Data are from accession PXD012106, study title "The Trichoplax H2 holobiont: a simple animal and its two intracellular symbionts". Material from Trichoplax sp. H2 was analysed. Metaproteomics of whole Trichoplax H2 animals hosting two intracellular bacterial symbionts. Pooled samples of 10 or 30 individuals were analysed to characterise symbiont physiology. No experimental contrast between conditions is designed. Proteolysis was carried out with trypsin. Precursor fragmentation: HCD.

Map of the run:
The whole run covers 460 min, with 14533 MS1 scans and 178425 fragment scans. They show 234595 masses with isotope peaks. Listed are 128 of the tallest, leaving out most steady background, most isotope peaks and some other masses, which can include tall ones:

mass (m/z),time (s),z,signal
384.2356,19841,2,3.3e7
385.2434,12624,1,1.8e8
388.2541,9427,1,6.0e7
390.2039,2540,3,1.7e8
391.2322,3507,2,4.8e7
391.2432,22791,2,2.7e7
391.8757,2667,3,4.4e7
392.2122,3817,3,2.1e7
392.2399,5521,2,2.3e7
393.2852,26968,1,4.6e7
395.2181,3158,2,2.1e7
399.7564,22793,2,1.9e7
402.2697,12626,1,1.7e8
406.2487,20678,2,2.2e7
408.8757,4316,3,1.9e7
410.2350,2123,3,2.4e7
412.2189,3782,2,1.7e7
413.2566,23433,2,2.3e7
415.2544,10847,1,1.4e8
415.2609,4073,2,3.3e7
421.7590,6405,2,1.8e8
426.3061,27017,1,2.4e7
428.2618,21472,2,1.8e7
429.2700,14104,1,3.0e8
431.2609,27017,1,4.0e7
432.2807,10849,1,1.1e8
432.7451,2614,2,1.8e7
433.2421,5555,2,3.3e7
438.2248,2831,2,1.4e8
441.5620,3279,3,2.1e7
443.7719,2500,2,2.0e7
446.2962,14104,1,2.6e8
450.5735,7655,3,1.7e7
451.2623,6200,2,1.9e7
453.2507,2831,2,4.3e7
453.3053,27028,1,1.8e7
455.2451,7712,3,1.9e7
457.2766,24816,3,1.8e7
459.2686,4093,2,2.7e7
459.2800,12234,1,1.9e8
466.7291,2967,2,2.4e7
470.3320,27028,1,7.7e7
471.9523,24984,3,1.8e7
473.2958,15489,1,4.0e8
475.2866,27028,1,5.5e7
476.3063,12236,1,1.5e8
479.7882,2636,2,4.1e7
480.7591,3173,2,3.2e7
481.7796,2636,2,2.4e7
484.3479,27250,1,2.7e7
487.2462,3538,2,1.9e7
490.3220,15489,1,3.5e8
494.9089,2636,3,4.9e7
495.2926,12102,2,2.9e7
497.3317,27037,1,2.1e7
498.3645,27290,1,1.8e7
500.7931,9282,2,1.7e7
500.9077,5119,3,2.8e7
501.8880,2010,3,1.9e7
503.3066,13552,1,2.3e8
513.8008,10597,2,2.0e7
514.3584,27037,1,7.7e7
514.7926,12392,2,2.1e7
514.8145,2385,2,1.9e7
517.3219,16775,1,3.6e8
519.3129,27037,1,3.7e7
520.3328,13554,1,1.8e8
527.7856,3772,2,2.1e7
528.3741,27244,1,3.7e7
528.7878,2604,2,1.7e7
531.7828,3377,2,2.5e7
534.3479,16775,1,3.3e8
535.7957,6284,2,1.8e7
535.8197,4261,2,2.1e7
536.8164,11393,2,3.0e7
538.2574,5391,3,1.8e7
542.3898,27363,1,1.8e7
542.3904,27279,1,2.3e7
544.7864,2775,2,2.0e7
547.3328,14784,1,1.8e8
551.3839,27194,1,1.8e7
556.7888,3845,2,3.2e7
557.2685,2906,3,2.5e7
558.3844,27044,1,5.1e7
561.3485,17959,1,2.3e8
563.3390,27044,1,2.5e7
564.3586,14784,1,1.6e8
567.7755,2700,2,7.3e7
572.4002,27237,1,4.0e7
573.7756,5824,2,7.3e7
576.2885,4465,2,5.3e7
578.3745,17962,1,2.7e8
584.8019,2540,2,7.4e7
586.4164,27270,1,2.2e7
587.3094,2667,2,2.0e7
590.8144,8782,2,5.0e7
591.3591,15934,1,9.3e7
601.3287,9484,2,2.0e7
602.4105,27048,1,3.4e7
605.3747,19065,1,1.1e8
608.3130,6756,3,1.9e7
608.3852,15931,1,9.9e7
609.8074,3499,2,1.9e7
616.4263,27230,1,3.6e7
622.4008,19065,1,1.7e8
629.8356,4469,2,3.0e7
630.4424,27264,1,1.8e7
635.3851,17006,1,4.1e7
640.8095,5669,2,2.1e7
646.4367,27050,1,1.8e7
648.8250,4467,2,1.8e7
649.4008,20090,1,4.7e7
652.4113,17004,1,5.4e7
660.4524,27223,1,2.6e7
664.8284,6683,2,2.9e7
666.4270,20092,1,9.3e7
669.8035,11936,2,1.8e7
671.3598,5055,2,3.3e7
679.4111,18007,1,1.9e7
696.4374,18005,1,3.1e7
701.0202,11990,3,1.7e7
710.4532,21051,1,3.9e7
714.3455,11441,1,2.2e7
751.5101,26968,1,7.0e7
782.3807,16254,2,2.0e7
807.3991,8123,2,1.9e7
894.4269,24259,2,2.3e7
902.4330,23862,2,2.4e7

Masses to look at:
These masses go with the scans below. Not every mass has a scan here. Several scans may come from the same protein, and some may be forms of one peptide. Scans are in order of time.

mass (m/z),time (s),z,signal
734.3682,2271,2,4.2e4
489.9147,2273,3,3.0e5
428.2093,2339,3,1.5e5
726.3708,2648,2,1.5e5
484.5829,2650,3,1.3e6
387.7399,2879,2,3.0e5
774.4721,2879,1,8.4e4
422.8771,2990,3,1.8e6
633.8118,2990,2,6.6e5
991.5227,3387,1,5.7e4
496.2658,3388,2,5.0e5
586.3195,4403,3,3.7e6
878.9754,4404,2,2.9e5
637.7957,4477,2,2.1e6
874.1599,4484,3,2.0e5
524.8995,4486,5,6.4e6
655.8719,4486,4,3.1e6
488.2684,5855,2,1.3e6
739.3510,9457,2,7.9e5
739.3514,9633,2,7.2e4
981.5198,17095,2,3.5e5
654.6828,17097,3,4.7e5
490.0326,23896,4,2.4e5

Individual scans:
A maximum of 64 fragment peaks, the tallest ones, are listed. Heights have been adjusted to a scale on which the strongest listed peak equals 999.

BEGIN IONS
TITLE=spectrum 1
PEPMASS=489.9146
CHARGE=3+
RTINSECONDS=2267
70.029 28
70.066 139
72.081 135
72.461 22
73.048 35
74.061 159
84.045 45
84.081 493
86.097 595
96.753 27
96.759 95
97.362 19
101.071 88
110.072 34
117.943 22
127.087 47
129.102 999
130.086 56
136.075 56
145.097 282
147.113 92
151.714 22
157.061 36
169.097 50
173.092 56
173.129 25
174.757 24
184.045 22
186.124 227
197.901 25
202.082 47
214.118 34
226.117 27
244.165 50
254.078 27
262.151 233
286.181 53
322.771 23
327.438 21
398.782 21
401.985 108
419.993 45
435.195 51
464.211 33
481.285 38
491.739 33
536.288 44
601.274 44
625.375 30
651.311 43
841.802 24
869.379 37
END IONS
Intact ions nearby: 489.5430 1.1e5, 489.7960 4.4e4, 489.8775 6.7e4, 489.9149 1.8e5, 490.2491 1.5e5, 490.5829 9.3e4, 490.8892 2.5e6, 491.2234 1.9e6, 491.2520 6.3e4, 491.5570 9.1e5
Proposed peptide: GKVNSIAM[Oxidation]DTC[Carbamidomethyl]KK, 0.99
Protein: C-CAP/cofactor C-like domain-containing protein (TRIADDRAFT_63338, B3S128, Trichoplax adhaerens)
Fragment ions: V immonium = 72.081 | y1^2 = 74.061 | K-NH3 immonium = 84.081 | L/I immonium = 86.097 | y1-H2O = 129.102 | y1-NH3 = 130.086 | y1 = 147.113 | b2-NH3 = 169.097 | b2 = 186.124 | y7^2 = 435.195 | y8^2 = 491.739 | y4 = 536.288 | y5 = 651.311 | y7 = 869.379

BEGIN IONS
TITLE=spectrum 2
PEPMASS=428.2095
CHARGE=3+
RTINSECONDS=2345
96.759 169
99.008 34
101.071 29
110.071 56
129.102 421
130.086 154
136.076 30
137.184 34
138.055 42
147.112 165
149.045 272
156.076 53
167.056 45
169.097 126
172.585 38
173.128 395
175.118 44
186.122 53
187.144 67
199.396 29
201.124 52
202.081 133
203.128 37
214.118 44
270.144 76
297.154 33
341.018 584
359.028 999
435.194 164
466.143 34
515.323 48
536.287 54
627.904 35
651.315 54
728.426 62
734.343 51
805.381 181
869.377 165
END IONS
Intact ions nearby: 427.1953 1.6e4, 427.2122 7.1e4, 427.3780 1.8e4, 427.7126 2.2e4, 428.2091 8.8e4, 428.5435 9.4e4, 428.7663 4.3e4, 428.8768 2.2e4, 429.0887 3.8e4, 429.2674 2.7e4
Relative to scan 1, this peptide measures about 185.12 Da lighter. Recurring here: that scan's y1, y4, y5, y7 and y7^2.
Proposed peptide: VNSIAM[Oxidation]DTC[Carbamidomethyl]KK, 0.99
Protein: C-CAP/cofactor C-like domain-containing protein (TRIADDRAFT_63338, B3S128, Trichoplax adhaerens)
Fragment ions: y1-H2O = 129.102 | y1-NH3 = 130.086 | y1 = 147.112 | a2 = 186.122 | b2 = 214.118 | y7^2 = 435.194 | y4 = 536.287 | y5 = 651.315 | y6-CH4SO = 734.343 | y7-CH4SO = 805.381 | y7 = 869.377

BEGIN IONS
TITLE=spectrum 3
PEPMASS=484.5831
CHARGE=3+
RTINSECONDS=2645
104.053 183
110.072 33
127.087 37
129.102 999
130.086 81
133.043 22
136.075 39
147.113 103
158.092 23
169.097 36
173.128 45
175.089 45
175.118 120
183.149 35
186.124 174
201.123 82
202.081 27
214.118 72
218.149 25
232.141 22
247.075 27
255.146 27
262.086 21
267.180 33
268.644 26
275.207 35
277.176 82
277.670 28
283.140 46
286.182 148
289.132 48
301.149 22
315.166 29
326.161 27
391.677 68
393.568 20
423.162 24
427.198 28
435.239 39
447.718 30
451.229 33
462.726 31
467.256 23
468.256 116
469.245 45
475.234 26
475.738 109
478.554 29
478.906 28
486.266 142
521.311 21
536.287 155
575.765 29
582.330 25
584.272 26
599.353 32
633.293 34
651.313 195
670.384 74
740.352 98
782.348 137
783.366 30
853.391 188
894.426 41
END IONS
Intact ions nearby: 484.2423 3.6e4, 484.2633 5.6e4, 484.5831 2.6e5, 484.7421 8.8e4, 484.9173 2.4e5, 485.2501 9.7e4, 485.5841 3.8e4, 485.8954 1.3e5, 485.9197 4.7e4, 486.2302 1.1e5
Against scan 1, this peptide measures about 15.99 Da lighter. The peaks in common include that scan's b2, y1, y4 and y5. Moved by the same mass, divided by the ion's charge: scan 1's y7 to 853.391, y7^2 to 427.198.
Proposed peptide: GKVNSIAMDTC[Carbamidomethyl]KK, 0.99
Protein: C-CAP/cofactor C-like domain-containing protein (TRIADDRAFT_63338, B3S128, Trichoplax adhaerens)
Fragment ions: M immonium = 104.053 | y1-H2O = 129.102 | y1-NH3 = 130.086 | C(cam) immonium = 133.043 | y1 = 147.113 | b2-NH3 = 169.097 | internal SI-CO = 173.128 | b2 = 186.124 | internal SI = 201.123 | internal NS = 202.081 | internal VN = 214.118 | internal MD = 247.075 | internal TC[Carbamidomethyl] = 262.086 | b3-H2O = 267.180 | y4^2 = 268.644 | y2 = 275.207 | internal VNS-H2O = 283.140 | internal C[Carbamidomethyl]K = 289.132 | internal VNS = 301.149 | internal NSI = 315.166 | y5^2 = 326.161 | y6^2 = 391.677 | y7^2 = 427.198 | y3 = 435.239 | b5-H2O = 468.256 | b5-NH3 = 469.245 | y8-NH3^2 = 475.234 | parent-NH3^3 = 478.906 | b5 = 486.266 | y4 = 536.287 | y10-NH3^2 = 575.765 | b6-NH3 = 582.330 | y10^2 = 584.272 | b6 = 599.353 | y5-H2O = 633.293 | y5 = 651.313 | b7 = 670.384 | y6 = 782.348 | y7 = 853.391

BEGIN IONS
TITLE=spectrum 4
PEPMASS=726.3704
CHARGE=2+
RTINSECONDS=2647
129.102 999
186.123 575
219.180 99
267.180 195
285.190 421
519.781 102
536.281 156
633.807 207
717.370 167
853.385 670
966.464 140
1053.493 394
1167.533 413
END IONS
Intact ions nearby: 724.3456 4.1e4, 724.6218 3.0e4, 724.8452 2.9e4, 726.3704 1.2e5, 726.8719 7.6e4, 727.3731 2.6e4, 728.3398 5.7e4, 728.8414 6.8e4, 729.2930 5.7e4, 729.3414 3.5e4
The same neutral mass as scan 3, at another charge and at about the same time. The peaks in common include scan 3's b2, y4 and y7.
Proposed peptide: GKVNSIAMDTC[Carbamidomethyl]KK, 0.99
Protein: C-CAP/cofactor C-like domain-containing protein (TRIADDRAFT_63338, B3S128, Trichoplax adhaerens)
Fragment ions: y1-H2O = 129.102 | b2 = 186.123 | b3-H2O = 267.180 | b3 = 285.190 | y4 = 536.281 | y11^2 = 633.807 | parent-H2O^2 = 717.370 | y7 = 853.385 | y8 = 966.464 | y9 = 1053.493 | y10 = 1167.533

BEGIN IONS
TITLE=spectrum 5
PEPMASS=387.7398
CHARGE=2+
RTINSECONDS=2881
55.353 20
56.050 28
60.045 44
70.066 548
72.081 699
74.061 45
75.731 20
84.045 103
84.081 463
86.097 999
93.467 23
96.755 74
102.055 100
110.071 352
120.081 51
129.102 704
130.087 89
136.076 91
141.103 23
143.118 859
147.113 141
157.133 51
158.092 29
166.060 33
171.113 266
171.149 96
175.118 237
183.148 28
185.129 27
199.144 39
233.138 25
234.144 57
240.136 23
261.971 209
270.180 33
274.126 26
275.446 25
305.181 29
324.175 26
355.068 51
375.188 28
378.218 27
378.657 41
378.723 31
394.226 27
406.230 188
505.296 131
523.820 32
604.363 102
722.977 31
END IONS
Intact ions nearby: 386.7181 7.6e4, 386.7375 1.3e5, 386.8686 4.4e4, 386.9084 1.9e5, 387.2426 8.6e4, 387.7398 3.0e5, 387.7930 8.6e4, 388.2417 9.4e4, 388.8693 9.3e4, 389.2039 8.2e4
Proposed peptide: AVVVTASK, 0.99
Protein: C-CAP/cofactor C-like domain-containing protein (TRIADDRAFT_63338, B3S128, Trichoplax adhaerens)
Fragment ions: S immonium = 60.045 | V immonium = 72.081 | T immonium = 74.061 | K-NH3 immonium = 84.081 | y1-H2O = 129.102 | y1-NH3 = 130.087 | a2 = 143.118 | y1 = 147.113 | b2 = 171.113 | y2 = 234.144 | b3 = 270.180 | y3 = 305.181 | y4 = 406.230 | y5 = 505.296 | y6 = 604.363

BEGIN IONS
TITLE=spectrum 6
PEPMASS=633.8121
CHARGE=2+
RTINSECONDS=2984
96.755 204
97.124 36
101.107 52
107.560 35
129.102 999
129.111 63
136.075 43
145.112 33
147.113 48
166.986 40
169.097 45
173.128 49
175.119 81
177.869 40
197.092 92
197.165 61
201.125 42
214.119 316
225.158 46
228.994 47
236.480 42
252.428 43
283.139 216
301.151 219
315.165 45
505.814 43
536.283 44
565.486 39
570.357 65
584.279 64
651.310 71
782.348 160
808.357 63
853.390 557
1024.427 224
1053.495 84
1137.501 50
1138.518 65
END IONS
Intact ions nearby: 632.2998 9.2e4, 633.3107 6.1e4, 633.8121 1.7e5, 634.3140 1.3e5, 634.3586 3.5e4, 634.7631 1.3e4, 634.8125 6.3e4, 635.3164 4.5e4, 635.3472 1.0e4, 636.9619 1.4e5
Against scan 2, the neutral mass is about 16.00 Da lighter. Recurring here: that scan's b2, y1, y4 and y5. Moved by the same mass: that scan's y7 to 853.390.
Proposed peptide: VNSIAMDTC[Carbamidomethyl]KK, 0.99
Protein: C-CAP/cofactor C-like domain-containing protein (TRIADDRAFT_63338, B3S128, Trichoplax adhaerens)
Fragment ions: K immonium = 101.107 | y1-H2O = 129.102 | y1 = 147.113 | internal SI-CO = 173.128 | b2-NH3 = 197.092 | internal SI = 201.125 | b2 = 214.119 | b3-H2O = 283.139 | b3 = 301.151 | internal NSI = 315.165 | y4 = 536.283 | y10^2 = 584.279 | y5 = 651.310 | y6 = 782.348 | y7 = 853.390

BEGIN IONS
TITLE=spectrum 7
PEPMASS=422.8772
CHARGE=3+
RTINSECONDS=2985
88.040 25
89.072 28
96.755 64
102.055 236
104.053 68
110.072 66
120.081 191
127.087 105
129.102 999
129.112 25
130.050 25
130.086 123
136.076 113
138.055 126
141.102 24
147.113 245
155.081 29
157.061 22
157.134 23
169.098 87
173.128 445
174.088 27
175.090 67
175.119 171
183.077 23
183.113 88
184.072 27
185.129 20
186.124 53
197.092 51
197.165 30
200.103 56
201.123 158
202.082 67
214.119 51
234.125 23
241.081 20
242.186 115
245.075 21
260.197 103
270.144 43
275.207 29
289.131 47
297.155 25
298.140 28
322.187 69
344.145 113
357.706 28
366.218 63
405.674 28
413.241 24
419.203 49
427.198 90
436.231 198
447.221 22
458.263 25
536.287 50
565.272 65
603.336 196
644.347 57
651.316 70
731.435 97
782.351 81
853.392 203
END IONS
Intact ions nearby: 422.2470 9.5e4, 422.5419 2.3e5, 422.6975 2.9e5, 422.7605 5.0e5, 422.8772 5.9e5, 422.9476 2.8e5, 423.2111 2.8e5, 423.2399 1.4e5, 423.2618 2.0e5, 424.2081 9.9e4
The same neutral mass as scan 6, in a different charge state and at about the same time. The peaks in common include that scan's b2, y1, y4, y5, y6 and y7.
Proposed peptide: VNSIAMDTC[Carbamidomethyl]KK, 0.99
Protein: C-CAP/cofactor C-like domain-containing protein (TRIADDRAFT_63338, B3S128, Trichoplax adhaerens)
Fragment ions: D immonium = 88.040 | M immonium = 104.053 | y1-H2O = 129.102 | y1-NH3 = 130.086 | y1 = 147.113 | a2 = 186.124 | b2-NH3 = 197.092 | b2 = 214.119 | y2 = 275.207 | y7^2 = 427.198 | y4 = 536.287 | y5 = 651.316 | y6 = 782.351 | y7 = 853.392

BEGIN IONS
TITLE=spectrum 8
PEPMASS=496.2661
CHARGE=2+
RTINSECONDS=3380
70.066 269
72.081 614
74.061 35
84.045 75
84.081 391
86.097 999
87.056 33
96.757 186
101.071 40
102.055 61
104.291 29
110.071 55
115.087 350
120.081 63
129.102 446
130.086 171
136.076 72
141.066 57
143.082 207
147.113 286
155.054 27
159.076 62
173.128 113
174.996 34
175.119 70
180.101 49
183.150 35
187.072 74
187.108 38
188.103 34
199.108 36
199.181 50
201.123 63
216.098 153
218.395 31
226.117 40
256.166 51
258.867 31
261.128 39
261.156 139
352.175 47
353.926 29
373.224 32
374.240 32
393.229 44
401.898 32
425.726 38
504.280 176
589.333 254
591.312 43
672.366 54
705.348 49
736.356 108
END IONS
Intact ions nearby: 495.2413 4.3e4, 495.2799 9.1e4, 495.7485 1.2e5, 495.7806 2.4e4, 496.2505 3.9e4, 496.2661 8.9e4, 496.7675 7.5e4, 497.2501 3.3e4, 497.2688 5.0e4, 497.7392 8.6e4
Proposed peptide: AALM[Oxidation]SQLNK, 0.99
Protein: C-CAP/cofactor C-like domain-containing protein (TRIADDRAFT_63338, B3S128, Trichoplax adhaerens)
Fragment ions: Q-NH3 immonium = 84.045 | K-NH3 immonium = 84.081 | L/I immonium = 86.097 | N immonium = 87.056 | Q immonium = 101.071 | a2 = 115.087 | y1-H2O = 129.102 | y1-NH3 = 130.086 | b2 = 143.082 | y1 = 147.113 | b3 = 256.166 | y2 = 261.156 | y3 = 374.240 | y5 = 589.333 | y6-CH4SO = 672.366

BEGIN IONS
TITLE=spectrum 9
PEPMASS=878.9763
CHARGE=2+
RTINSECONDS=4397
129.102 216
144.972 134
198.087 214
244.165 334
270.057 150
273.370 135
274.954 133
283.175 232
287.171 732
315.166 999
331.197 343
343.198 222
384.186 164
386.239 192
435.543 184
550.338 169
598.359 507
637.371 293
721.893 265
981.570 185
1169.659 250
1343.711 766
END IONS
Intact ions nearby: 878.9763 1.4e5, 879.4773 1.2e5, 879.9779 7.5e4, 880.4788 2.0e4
Proposed peptide: ASGVVSSTSTPGKPAVSPK, 0.90
Protein: C-CAP/cofactor C-like domain-containing protein (TRIADDRAFT_63338, B3S128, Trichoplax adhaerens)
Fragment ions: y1-H2O = 129.102 | b3-H2O = 198.087 | y2 = 244.165 | internal PGK = 283.175 | a4 = 287.171 | b4 = 315.166 | y3 = 331.197 | internal SGVV = 343.198 | internal PGKPAV = 550.338 | y6 = 598.359 | y15^2 = 721.893 | y10 = 981.570 | y12 = 1169.659 | y14 = 1343.711

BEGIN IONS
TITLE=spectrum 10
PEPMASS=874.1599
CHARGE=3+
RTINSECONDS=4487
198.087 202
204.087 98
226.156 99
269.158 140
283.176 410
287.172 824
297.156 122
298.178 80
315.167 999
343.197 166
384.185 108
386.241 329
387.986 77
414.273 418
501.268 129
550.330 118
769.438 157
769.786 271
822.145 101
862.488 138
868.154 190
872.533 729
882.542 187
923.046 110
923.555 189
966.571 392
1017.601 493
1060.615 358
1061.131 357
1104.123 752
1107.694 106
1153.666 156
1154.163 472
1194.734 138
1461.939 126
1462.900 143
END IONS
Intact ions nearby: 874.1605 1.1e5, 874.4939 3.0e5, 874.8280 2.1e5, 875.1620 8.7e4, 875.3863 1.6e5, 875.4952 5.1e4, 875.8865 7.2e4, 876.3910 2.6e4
Compared with scan 9, the neutral mass is about 863.52 Da heavier. The peaks in common include that scan's b4. Shifted by that mass, divided by the ion's charge: that scan's y2 to 1107.694 (y11 here), y3 to 1194.734 (y12 here), y15^2 to 1153.666 (y24^2 here).
Proposed peptide: ASGVVSSTSTPGKPAVSPKPAATKPVAK, 0.90
Protein: C-CAP/cofactor C-like domain-containing protein (TRIADDRAFT_63338, B3S128, Trichoplax adhaerens)
Fragment ions: b3-H2O = 198.087 | internal KP = 226.156 | internal PGK = 283.176 | a4 = 287.172 | b4-H2O = 297.156 | b4 = 315.167 | internal SGVV = 343.197 | y4 = 414.273 | b6 = 501.268 | parent-H2O^3 = 868.154 | y18^2 = 872.533 | y9 = 882.542 | y19^2 = 923.046 | y19^2 iso1 = 923.555 | y20^2 = 966.571 | y22^2 = 1060.615 | b24^2 = 1104.123 | y11 = 1107.694 | y24^2 = 1153.666 | y12 = 1194.734

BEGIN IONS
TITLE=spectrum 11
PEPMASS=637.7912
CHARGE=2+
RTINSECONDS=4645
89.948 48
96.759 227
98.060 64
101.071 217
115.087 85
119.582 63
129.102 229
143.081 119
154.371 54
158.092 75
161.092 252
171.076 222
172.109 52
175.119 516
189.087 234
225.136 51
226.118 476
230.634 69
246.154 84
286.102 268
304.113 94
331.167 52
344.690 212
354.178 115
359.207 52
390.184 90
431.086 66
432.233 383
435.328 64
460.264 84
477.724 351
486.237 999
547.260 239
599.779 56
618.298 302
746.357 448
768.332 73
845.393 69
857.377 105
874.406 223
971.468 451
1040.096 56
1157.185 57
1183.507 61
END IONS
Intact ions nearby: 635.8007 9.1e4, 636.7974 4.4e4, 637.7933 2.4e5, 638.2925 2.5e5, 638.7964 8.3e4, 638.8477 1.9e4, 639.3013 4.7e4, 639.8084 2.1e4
Proposed peptide: TSDPQQADWAR, 0.99
Protein: C-CAP/cofactor C-like domain-containing protein (TRIADDRAFT_63338, B3S128, Trichoplax adhaerens)
Fragment ions: Q immonium = 101.071 | y1-NH3 = 158.092 | a2 = 161.092 | b2-H2O = 171.076 | y1 = 175.119 | b2 = 189.087 | internal PQ = 226.118 | y2 = 246.154 | b3-H2O = 286.102 | b3 = 304.113 | internal PQQ = 354.178 | y3 = 432.233 | y8-NH3^2 = 477.724 | y8^2 = 486.237 | y4 = 547.260 | y5 = 618.298 | y6 = 746.357 | y8 = 971.468

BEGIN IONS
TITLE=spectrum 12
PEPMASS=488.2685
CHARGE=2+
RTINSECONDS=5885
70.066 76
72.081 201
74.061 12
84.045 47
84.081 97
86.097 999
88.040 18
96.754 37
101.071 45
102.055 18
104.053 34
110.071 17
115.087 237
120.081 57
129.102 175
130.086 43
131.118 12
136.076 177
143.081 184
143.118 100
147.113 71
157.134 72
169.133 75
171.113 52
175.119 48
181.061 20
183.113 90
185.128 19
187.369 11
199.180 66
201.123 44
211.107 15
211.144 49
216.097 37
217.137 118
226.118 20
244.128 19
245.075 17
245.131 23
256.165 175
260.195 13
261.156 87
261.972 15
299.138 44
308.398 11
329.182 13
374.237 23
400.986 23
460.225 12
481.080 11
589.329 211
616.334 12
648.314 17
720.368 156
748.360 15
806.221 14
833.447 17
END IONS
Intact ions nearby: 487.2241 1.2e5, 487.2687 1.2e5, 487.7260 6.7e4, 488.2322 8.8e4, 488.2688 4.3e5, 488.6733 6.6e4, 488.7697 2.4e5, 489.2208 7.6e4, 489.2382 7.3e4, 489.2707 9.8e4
Against scan 8, the neutral mass is about 16.00 Da lighter. Shared peaks include that scan's b2, b3, y1, y2, y3 and y5.
Proposed peptide: AALMSQLNK, 0.99
Protein: C-CAP/cofactor C-like domain-containing protein (TRIADDRAFT_63338, B3S128, Trichoplax adhaerens)
Fragment ions: Q-NH3 immonium = 84.045 | K-NH3 immonium = 84.081 | L/I immonium = 86.097 | Q immonium = 101.071 | M immonium = 104.053 | a2 = 115.087 | y1-H2O = 129.102 | y1-NH3 = 130.086 | b2 = 143.081 | y1 = 147.113 | internal AL-CO = 157.134 | internal AL = 185.128 | internal SQ = 216.097 | internal LM-CO = 217.137 | y2-NH3 = 244.128 | internal LM = 245.131 | b3 = 256.165 | y2 = 261.156 | internal SQL = 329.182 | y3 = 374.237 | internal LMSQ = 460.225 | y5 = 589.329 | y6 = 720.368 | y7 = 833.447

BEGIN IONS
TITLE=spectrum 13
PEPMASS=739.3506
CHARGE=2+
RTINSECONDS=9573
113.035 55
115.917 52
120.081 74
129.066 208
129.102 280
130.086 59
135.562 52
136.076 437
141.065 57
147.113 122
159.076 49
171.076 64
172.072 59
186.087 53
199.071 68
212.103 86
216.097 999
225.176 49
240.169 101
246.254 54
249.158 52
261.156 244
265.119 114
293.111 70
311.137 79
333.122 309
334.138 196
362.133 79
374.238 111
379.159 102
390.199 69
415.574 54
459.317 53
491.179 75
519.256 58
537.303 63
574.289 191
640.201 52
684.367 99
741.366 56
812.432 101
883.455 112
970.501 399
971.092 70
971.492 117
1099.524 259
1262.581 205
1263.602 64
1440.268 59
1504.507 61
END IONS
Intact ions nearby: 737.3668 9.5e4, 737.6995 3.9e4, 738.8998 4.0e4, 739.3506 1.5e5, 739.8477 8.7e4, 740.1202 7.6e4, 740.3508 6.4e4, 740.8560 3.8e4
Proposed peptide: TNYESAQFYLNK, 0.99
Protein: C-CAP/cofactor C-like domain-containing protein (TRIADDRAFT_63338, B3S128, Trichoplax adhaerens)
Fragment ions: F immonium = 120.081 | y1-H2O = 129.102 | y1-NH3 = 130.086 | Y immonium = 136.076 | internal SA-H2O = 141.065 | y1 = 147.113 | internal SA = 159.076 | b2-NH3 = 199.071 | b2 = 216.097 | y2 = 261.156 | internal YE-CO = 265.119 | internal YE = 293.111 | internal FY = 311.137 | b3-NH3 = 362.133 | y3 = 374.238 | b3 = 379.159 | b4-NH3 = 491.179 | y4 = 537.303 | y5 = 684.367 | y6 = 812.432 | y7 = 883.455 | y8 = 970.501 | y9 = 1099.524 | y10 = 1262.581

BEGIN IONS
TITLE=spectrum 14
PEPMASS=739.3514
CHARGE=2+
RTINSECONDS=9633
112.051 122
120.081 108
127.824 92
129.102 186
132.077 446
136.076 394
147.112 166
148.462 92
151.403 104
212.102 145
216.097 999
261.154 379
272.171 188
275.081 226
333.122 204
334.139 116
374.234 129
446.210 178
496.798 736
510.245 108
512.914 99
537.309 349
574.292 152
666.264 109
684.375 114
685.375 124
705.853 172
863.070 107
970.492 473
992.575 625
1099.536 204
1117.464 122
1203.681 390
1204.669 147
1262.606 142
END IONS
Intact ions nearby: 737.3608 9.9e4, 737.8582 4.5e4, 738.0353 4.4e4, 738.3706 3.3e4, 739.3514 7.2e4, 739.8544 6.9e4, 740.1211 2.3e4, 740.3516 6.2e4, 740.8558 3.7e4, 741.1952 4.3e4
Same precursor as scan 13. Recurring here: scan 13's y1, y2, y3, y4, y5, y8, y9 and y10.
Proposed peptide: TNYESAQFYLNK, 0.99
Protein: C-CAP/cofactor C-like domain-containing protein (TRIADDRAFT_63338, B3S128, Trichoplax adhaerens)
Fragment ions: F immonium = 120.081 | y1-H2O = 129.102 | Y immonium = 136.076 | y1 = 147.112 | b2 = 216.097 | y2 = 261.154 | y3 = 374.234 | y4 = 537.309 | b6 = 666.264 | y5 = 684.375 | y8 = 970.492 | y9 = 1099.536 | y10 = 1262.606

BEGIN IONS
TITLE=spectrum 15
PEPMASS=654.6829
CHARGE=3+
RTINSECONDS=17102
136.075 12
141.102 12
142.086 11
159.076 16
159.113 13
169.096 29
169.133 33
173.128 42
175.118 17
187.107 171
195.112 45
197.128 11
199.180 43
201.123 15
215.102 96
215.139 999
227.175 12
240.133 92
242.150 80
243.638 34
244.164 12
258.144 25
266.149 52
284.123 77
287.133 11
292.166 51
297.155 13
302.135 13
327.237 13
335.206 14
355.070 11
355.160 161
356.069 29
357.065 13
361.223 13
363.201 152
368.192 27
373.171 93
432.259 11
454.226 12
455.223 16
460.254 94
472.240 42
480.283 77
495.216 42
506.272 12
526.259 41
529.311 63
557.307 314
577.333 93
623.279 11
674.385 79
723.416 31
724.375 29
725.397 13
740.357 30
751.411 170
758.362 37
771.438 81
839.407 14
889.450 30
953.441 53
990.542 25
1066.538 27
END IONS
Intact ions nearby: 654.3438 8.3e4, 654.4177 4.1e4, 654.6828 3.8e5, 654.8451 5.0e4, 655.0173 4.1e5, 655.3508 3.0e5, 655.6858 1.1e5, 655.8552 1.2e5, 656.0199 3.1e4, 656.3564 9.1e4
Proposed peptide: DVSAVSAGAPAAPPPPPPPAPV, 0.90
Protein: C-CAP/cofactor C-like domain-containing protein (TRIADDRAFT_63338, B3S128, Trichoplax adhaerens)
Fragment ions: internal AP-CO = 141.102 | internal SA = 159.076 | internal AP = 169.096 | a2 = 187.107 | internal PP = 195.112 | y2-H2O = 197.128 | b2 = 215.102 | y2 = 215.139 | internal APA = 240.133 | internal VSA = 258.144 | internal APP = 266.149 | b3-H2O = 284.123 | internal SAGA = 287.133 | internal PPP = 292.166 | internal AGAP = 297.155 | b3 = 302.135 | b4-H2O = 355.160 | internal APPP = 363.201 | b4 = 373.171 | b5-H2O = 454.226 | internal PPPPA = 460.254 | b5 = 472.240 | y5 = 480.283 | internal PPPPPA = 557.307 | y6 = 577.333 | y7 = 674.385 | b9-H2O = 740.357 | b9 = 758.362 | y8 = 771.438

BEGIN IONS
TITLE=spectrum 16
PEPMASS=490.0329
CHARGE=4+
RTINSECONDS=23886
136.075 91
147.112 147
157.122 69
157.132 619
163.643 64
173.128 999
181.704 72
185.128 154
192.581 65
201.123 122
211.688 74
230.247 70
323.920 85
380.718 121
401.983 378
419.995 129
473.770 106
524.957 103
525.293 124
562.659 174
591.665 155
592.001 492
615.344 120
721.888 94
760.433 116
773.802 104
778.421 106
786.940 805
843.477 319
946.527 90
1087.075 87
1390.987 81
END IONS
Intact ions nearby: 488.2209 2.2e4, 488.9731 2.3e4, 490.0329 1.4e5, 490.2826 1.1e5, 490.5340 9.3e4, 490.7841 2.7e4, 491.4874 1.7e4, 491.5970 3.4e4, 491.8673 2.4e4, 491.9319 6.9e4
Proposed peptide: LASLLDRLESVTNRLEK, 0.90
Protein: C-CAP/cofactor C-like domain-containing protein (TRIADDRAFT_63338, B3S128, Trichoplax adhaerens)
Fragment ions: y1 = 147.112 | a2 = 157.132 | internal SL-CO = 173.128 | b2 = 185.128 | internal SL = 201.123 | y6^2 = 380.718 | y8^2 = 473.770 | y13^3 = 524.957 | y13^3 iso1 = 525.293 | y14^3 = 562.659 | y15^3 = 591.665 | y16^3 = 615.344 | y12-NH3^2 = 721.888 | y6 = 760.433 | y13-NH3^2 = 778.421 | y13^2 = 786.940 | y14^2 = 843.477 | y8 = 946.527

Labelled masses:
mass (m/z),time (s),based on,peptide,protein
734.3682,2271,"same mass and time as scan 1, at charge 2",GKVNSIAM[Oxidation]DTC[Carbamidomethyl]KK,C-CAP/cofactor C-like domain-containing protein (B3S128)
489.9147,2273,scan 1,GKVNSIAM[Oxidation]DTC[Carbamidomethyl]KK,C-CAP/cofactor C-like domain-containing protein (B3S128)
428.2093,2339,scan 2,VNSIAM[Oxidation]DTC[Carbamidomethyl]KK,C-CAP/cofactor C-like domain-containing protein (B3S128)
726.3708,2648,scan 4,GKVNSIAMDTC[Carbamidomethyl]KK,C-CAP/cofactor C-like domain-containing protein (B3S128)
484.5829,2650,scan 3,GKVNSIAMDTC[Carbamidomethyl]KK,C-CAP/cofactor C-like domain-containing protein (B3S128)
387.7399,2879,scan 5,AVVVTASK,C-CAP/cofactor C-like domain-containing protein (B3S128)
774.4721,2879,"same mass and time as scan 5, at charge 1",AVVVTASK,C-CAP/cofactor C-like domain-containing protein (B3S128)
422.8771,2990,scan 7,VNSIAMDTC[Carbamidomethyl]KK,C-CAP/cofactor C-like domain-containing protein (B3S128)
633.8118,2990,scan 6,VNSIAMDTC[Carbamidomethyl]KK,C-CAP/cofactor C-like domain-containing protein (B3S128)
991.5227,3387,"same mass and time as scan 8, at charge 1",AALM[Oxidation]SQLNK,C-CAP/cofactor C-like domain-containing protein (B3S128)
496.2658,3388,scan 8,AALM[Oxidation]SQLNK,C-CAP/cofactor C-like domain-containing protein (B3S128)
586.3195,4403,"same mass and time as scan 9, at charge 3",ASGVVSSTSTPGKPAVSPK,C-CAP/cofactor C-like domain-containing protein (B3S128)
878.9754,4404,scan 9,ASGVVSSTSTPGKPAVSPK,C-CAP/cofactor C-like domain-containing protein (B3S128)
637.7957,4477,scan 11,TSDPQQADWAR,C-CAP/cofactor C-like domain-containing protein (B3S128)
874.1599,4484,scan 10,ASGVVSSTSTPGKPAVSPKPAATKPVAK,C-CAP/cofactor C-like domain-containing protein (B3S128)
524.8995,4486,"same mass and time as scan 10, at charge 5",ASGVVSSTSTPGKPAVSPKPAATKPVAK,C-CAP/cofactor C-like domain-containing protein (B3S128)
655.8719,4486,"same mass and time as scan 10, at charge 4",ASGVVSSTSTPGKPAVSPKPAATKPVAK,C-CAP/cofactor C-like domain-containing protein (B3S128)
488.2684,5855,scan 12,AALMSQLNK,C-CAP/cofactor C-like domain-containing protein (B3S128)
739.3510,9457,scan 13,TNYESAQFYLNK,C-CAP/cofactor C-like domain-containing protein (B3S128)
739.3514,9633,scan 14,TNYESAQFYLNK,C-CAP/cofactor C-like domain-containing protein (B3S128)
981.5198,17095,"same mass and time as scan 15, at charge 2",DVSAVSAGAPAAPPPPPPPAPV,C-CAP/cofactor C-like domain-containing protein (B3S128)
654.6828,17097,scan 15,DVSAVSAGAPAAPPPPPPPAPV,C-CAP/cofactor C-like domain-containing protein (B3S128)
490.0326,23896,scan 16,LASLLDRLESVTNRLEK,C-CAP/cofactor C-like domain-containing protein (B3S128)

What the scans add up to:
- Scans 1, 2, 3, 4, 5, 6, 7, 8, 9, 10, 11, 12, 13, 14, 15 and 16: 10 peptides of C-CAP/cofactor C-like domain-containing protein (TRIADDRAFT_63338, B3S128, Trichoplax adhaerens). These scans cover residues 7-23, 58-65, 129-140, 147-157, 186-207, 220-228, 253-280 and 328-340 of its 441 residues.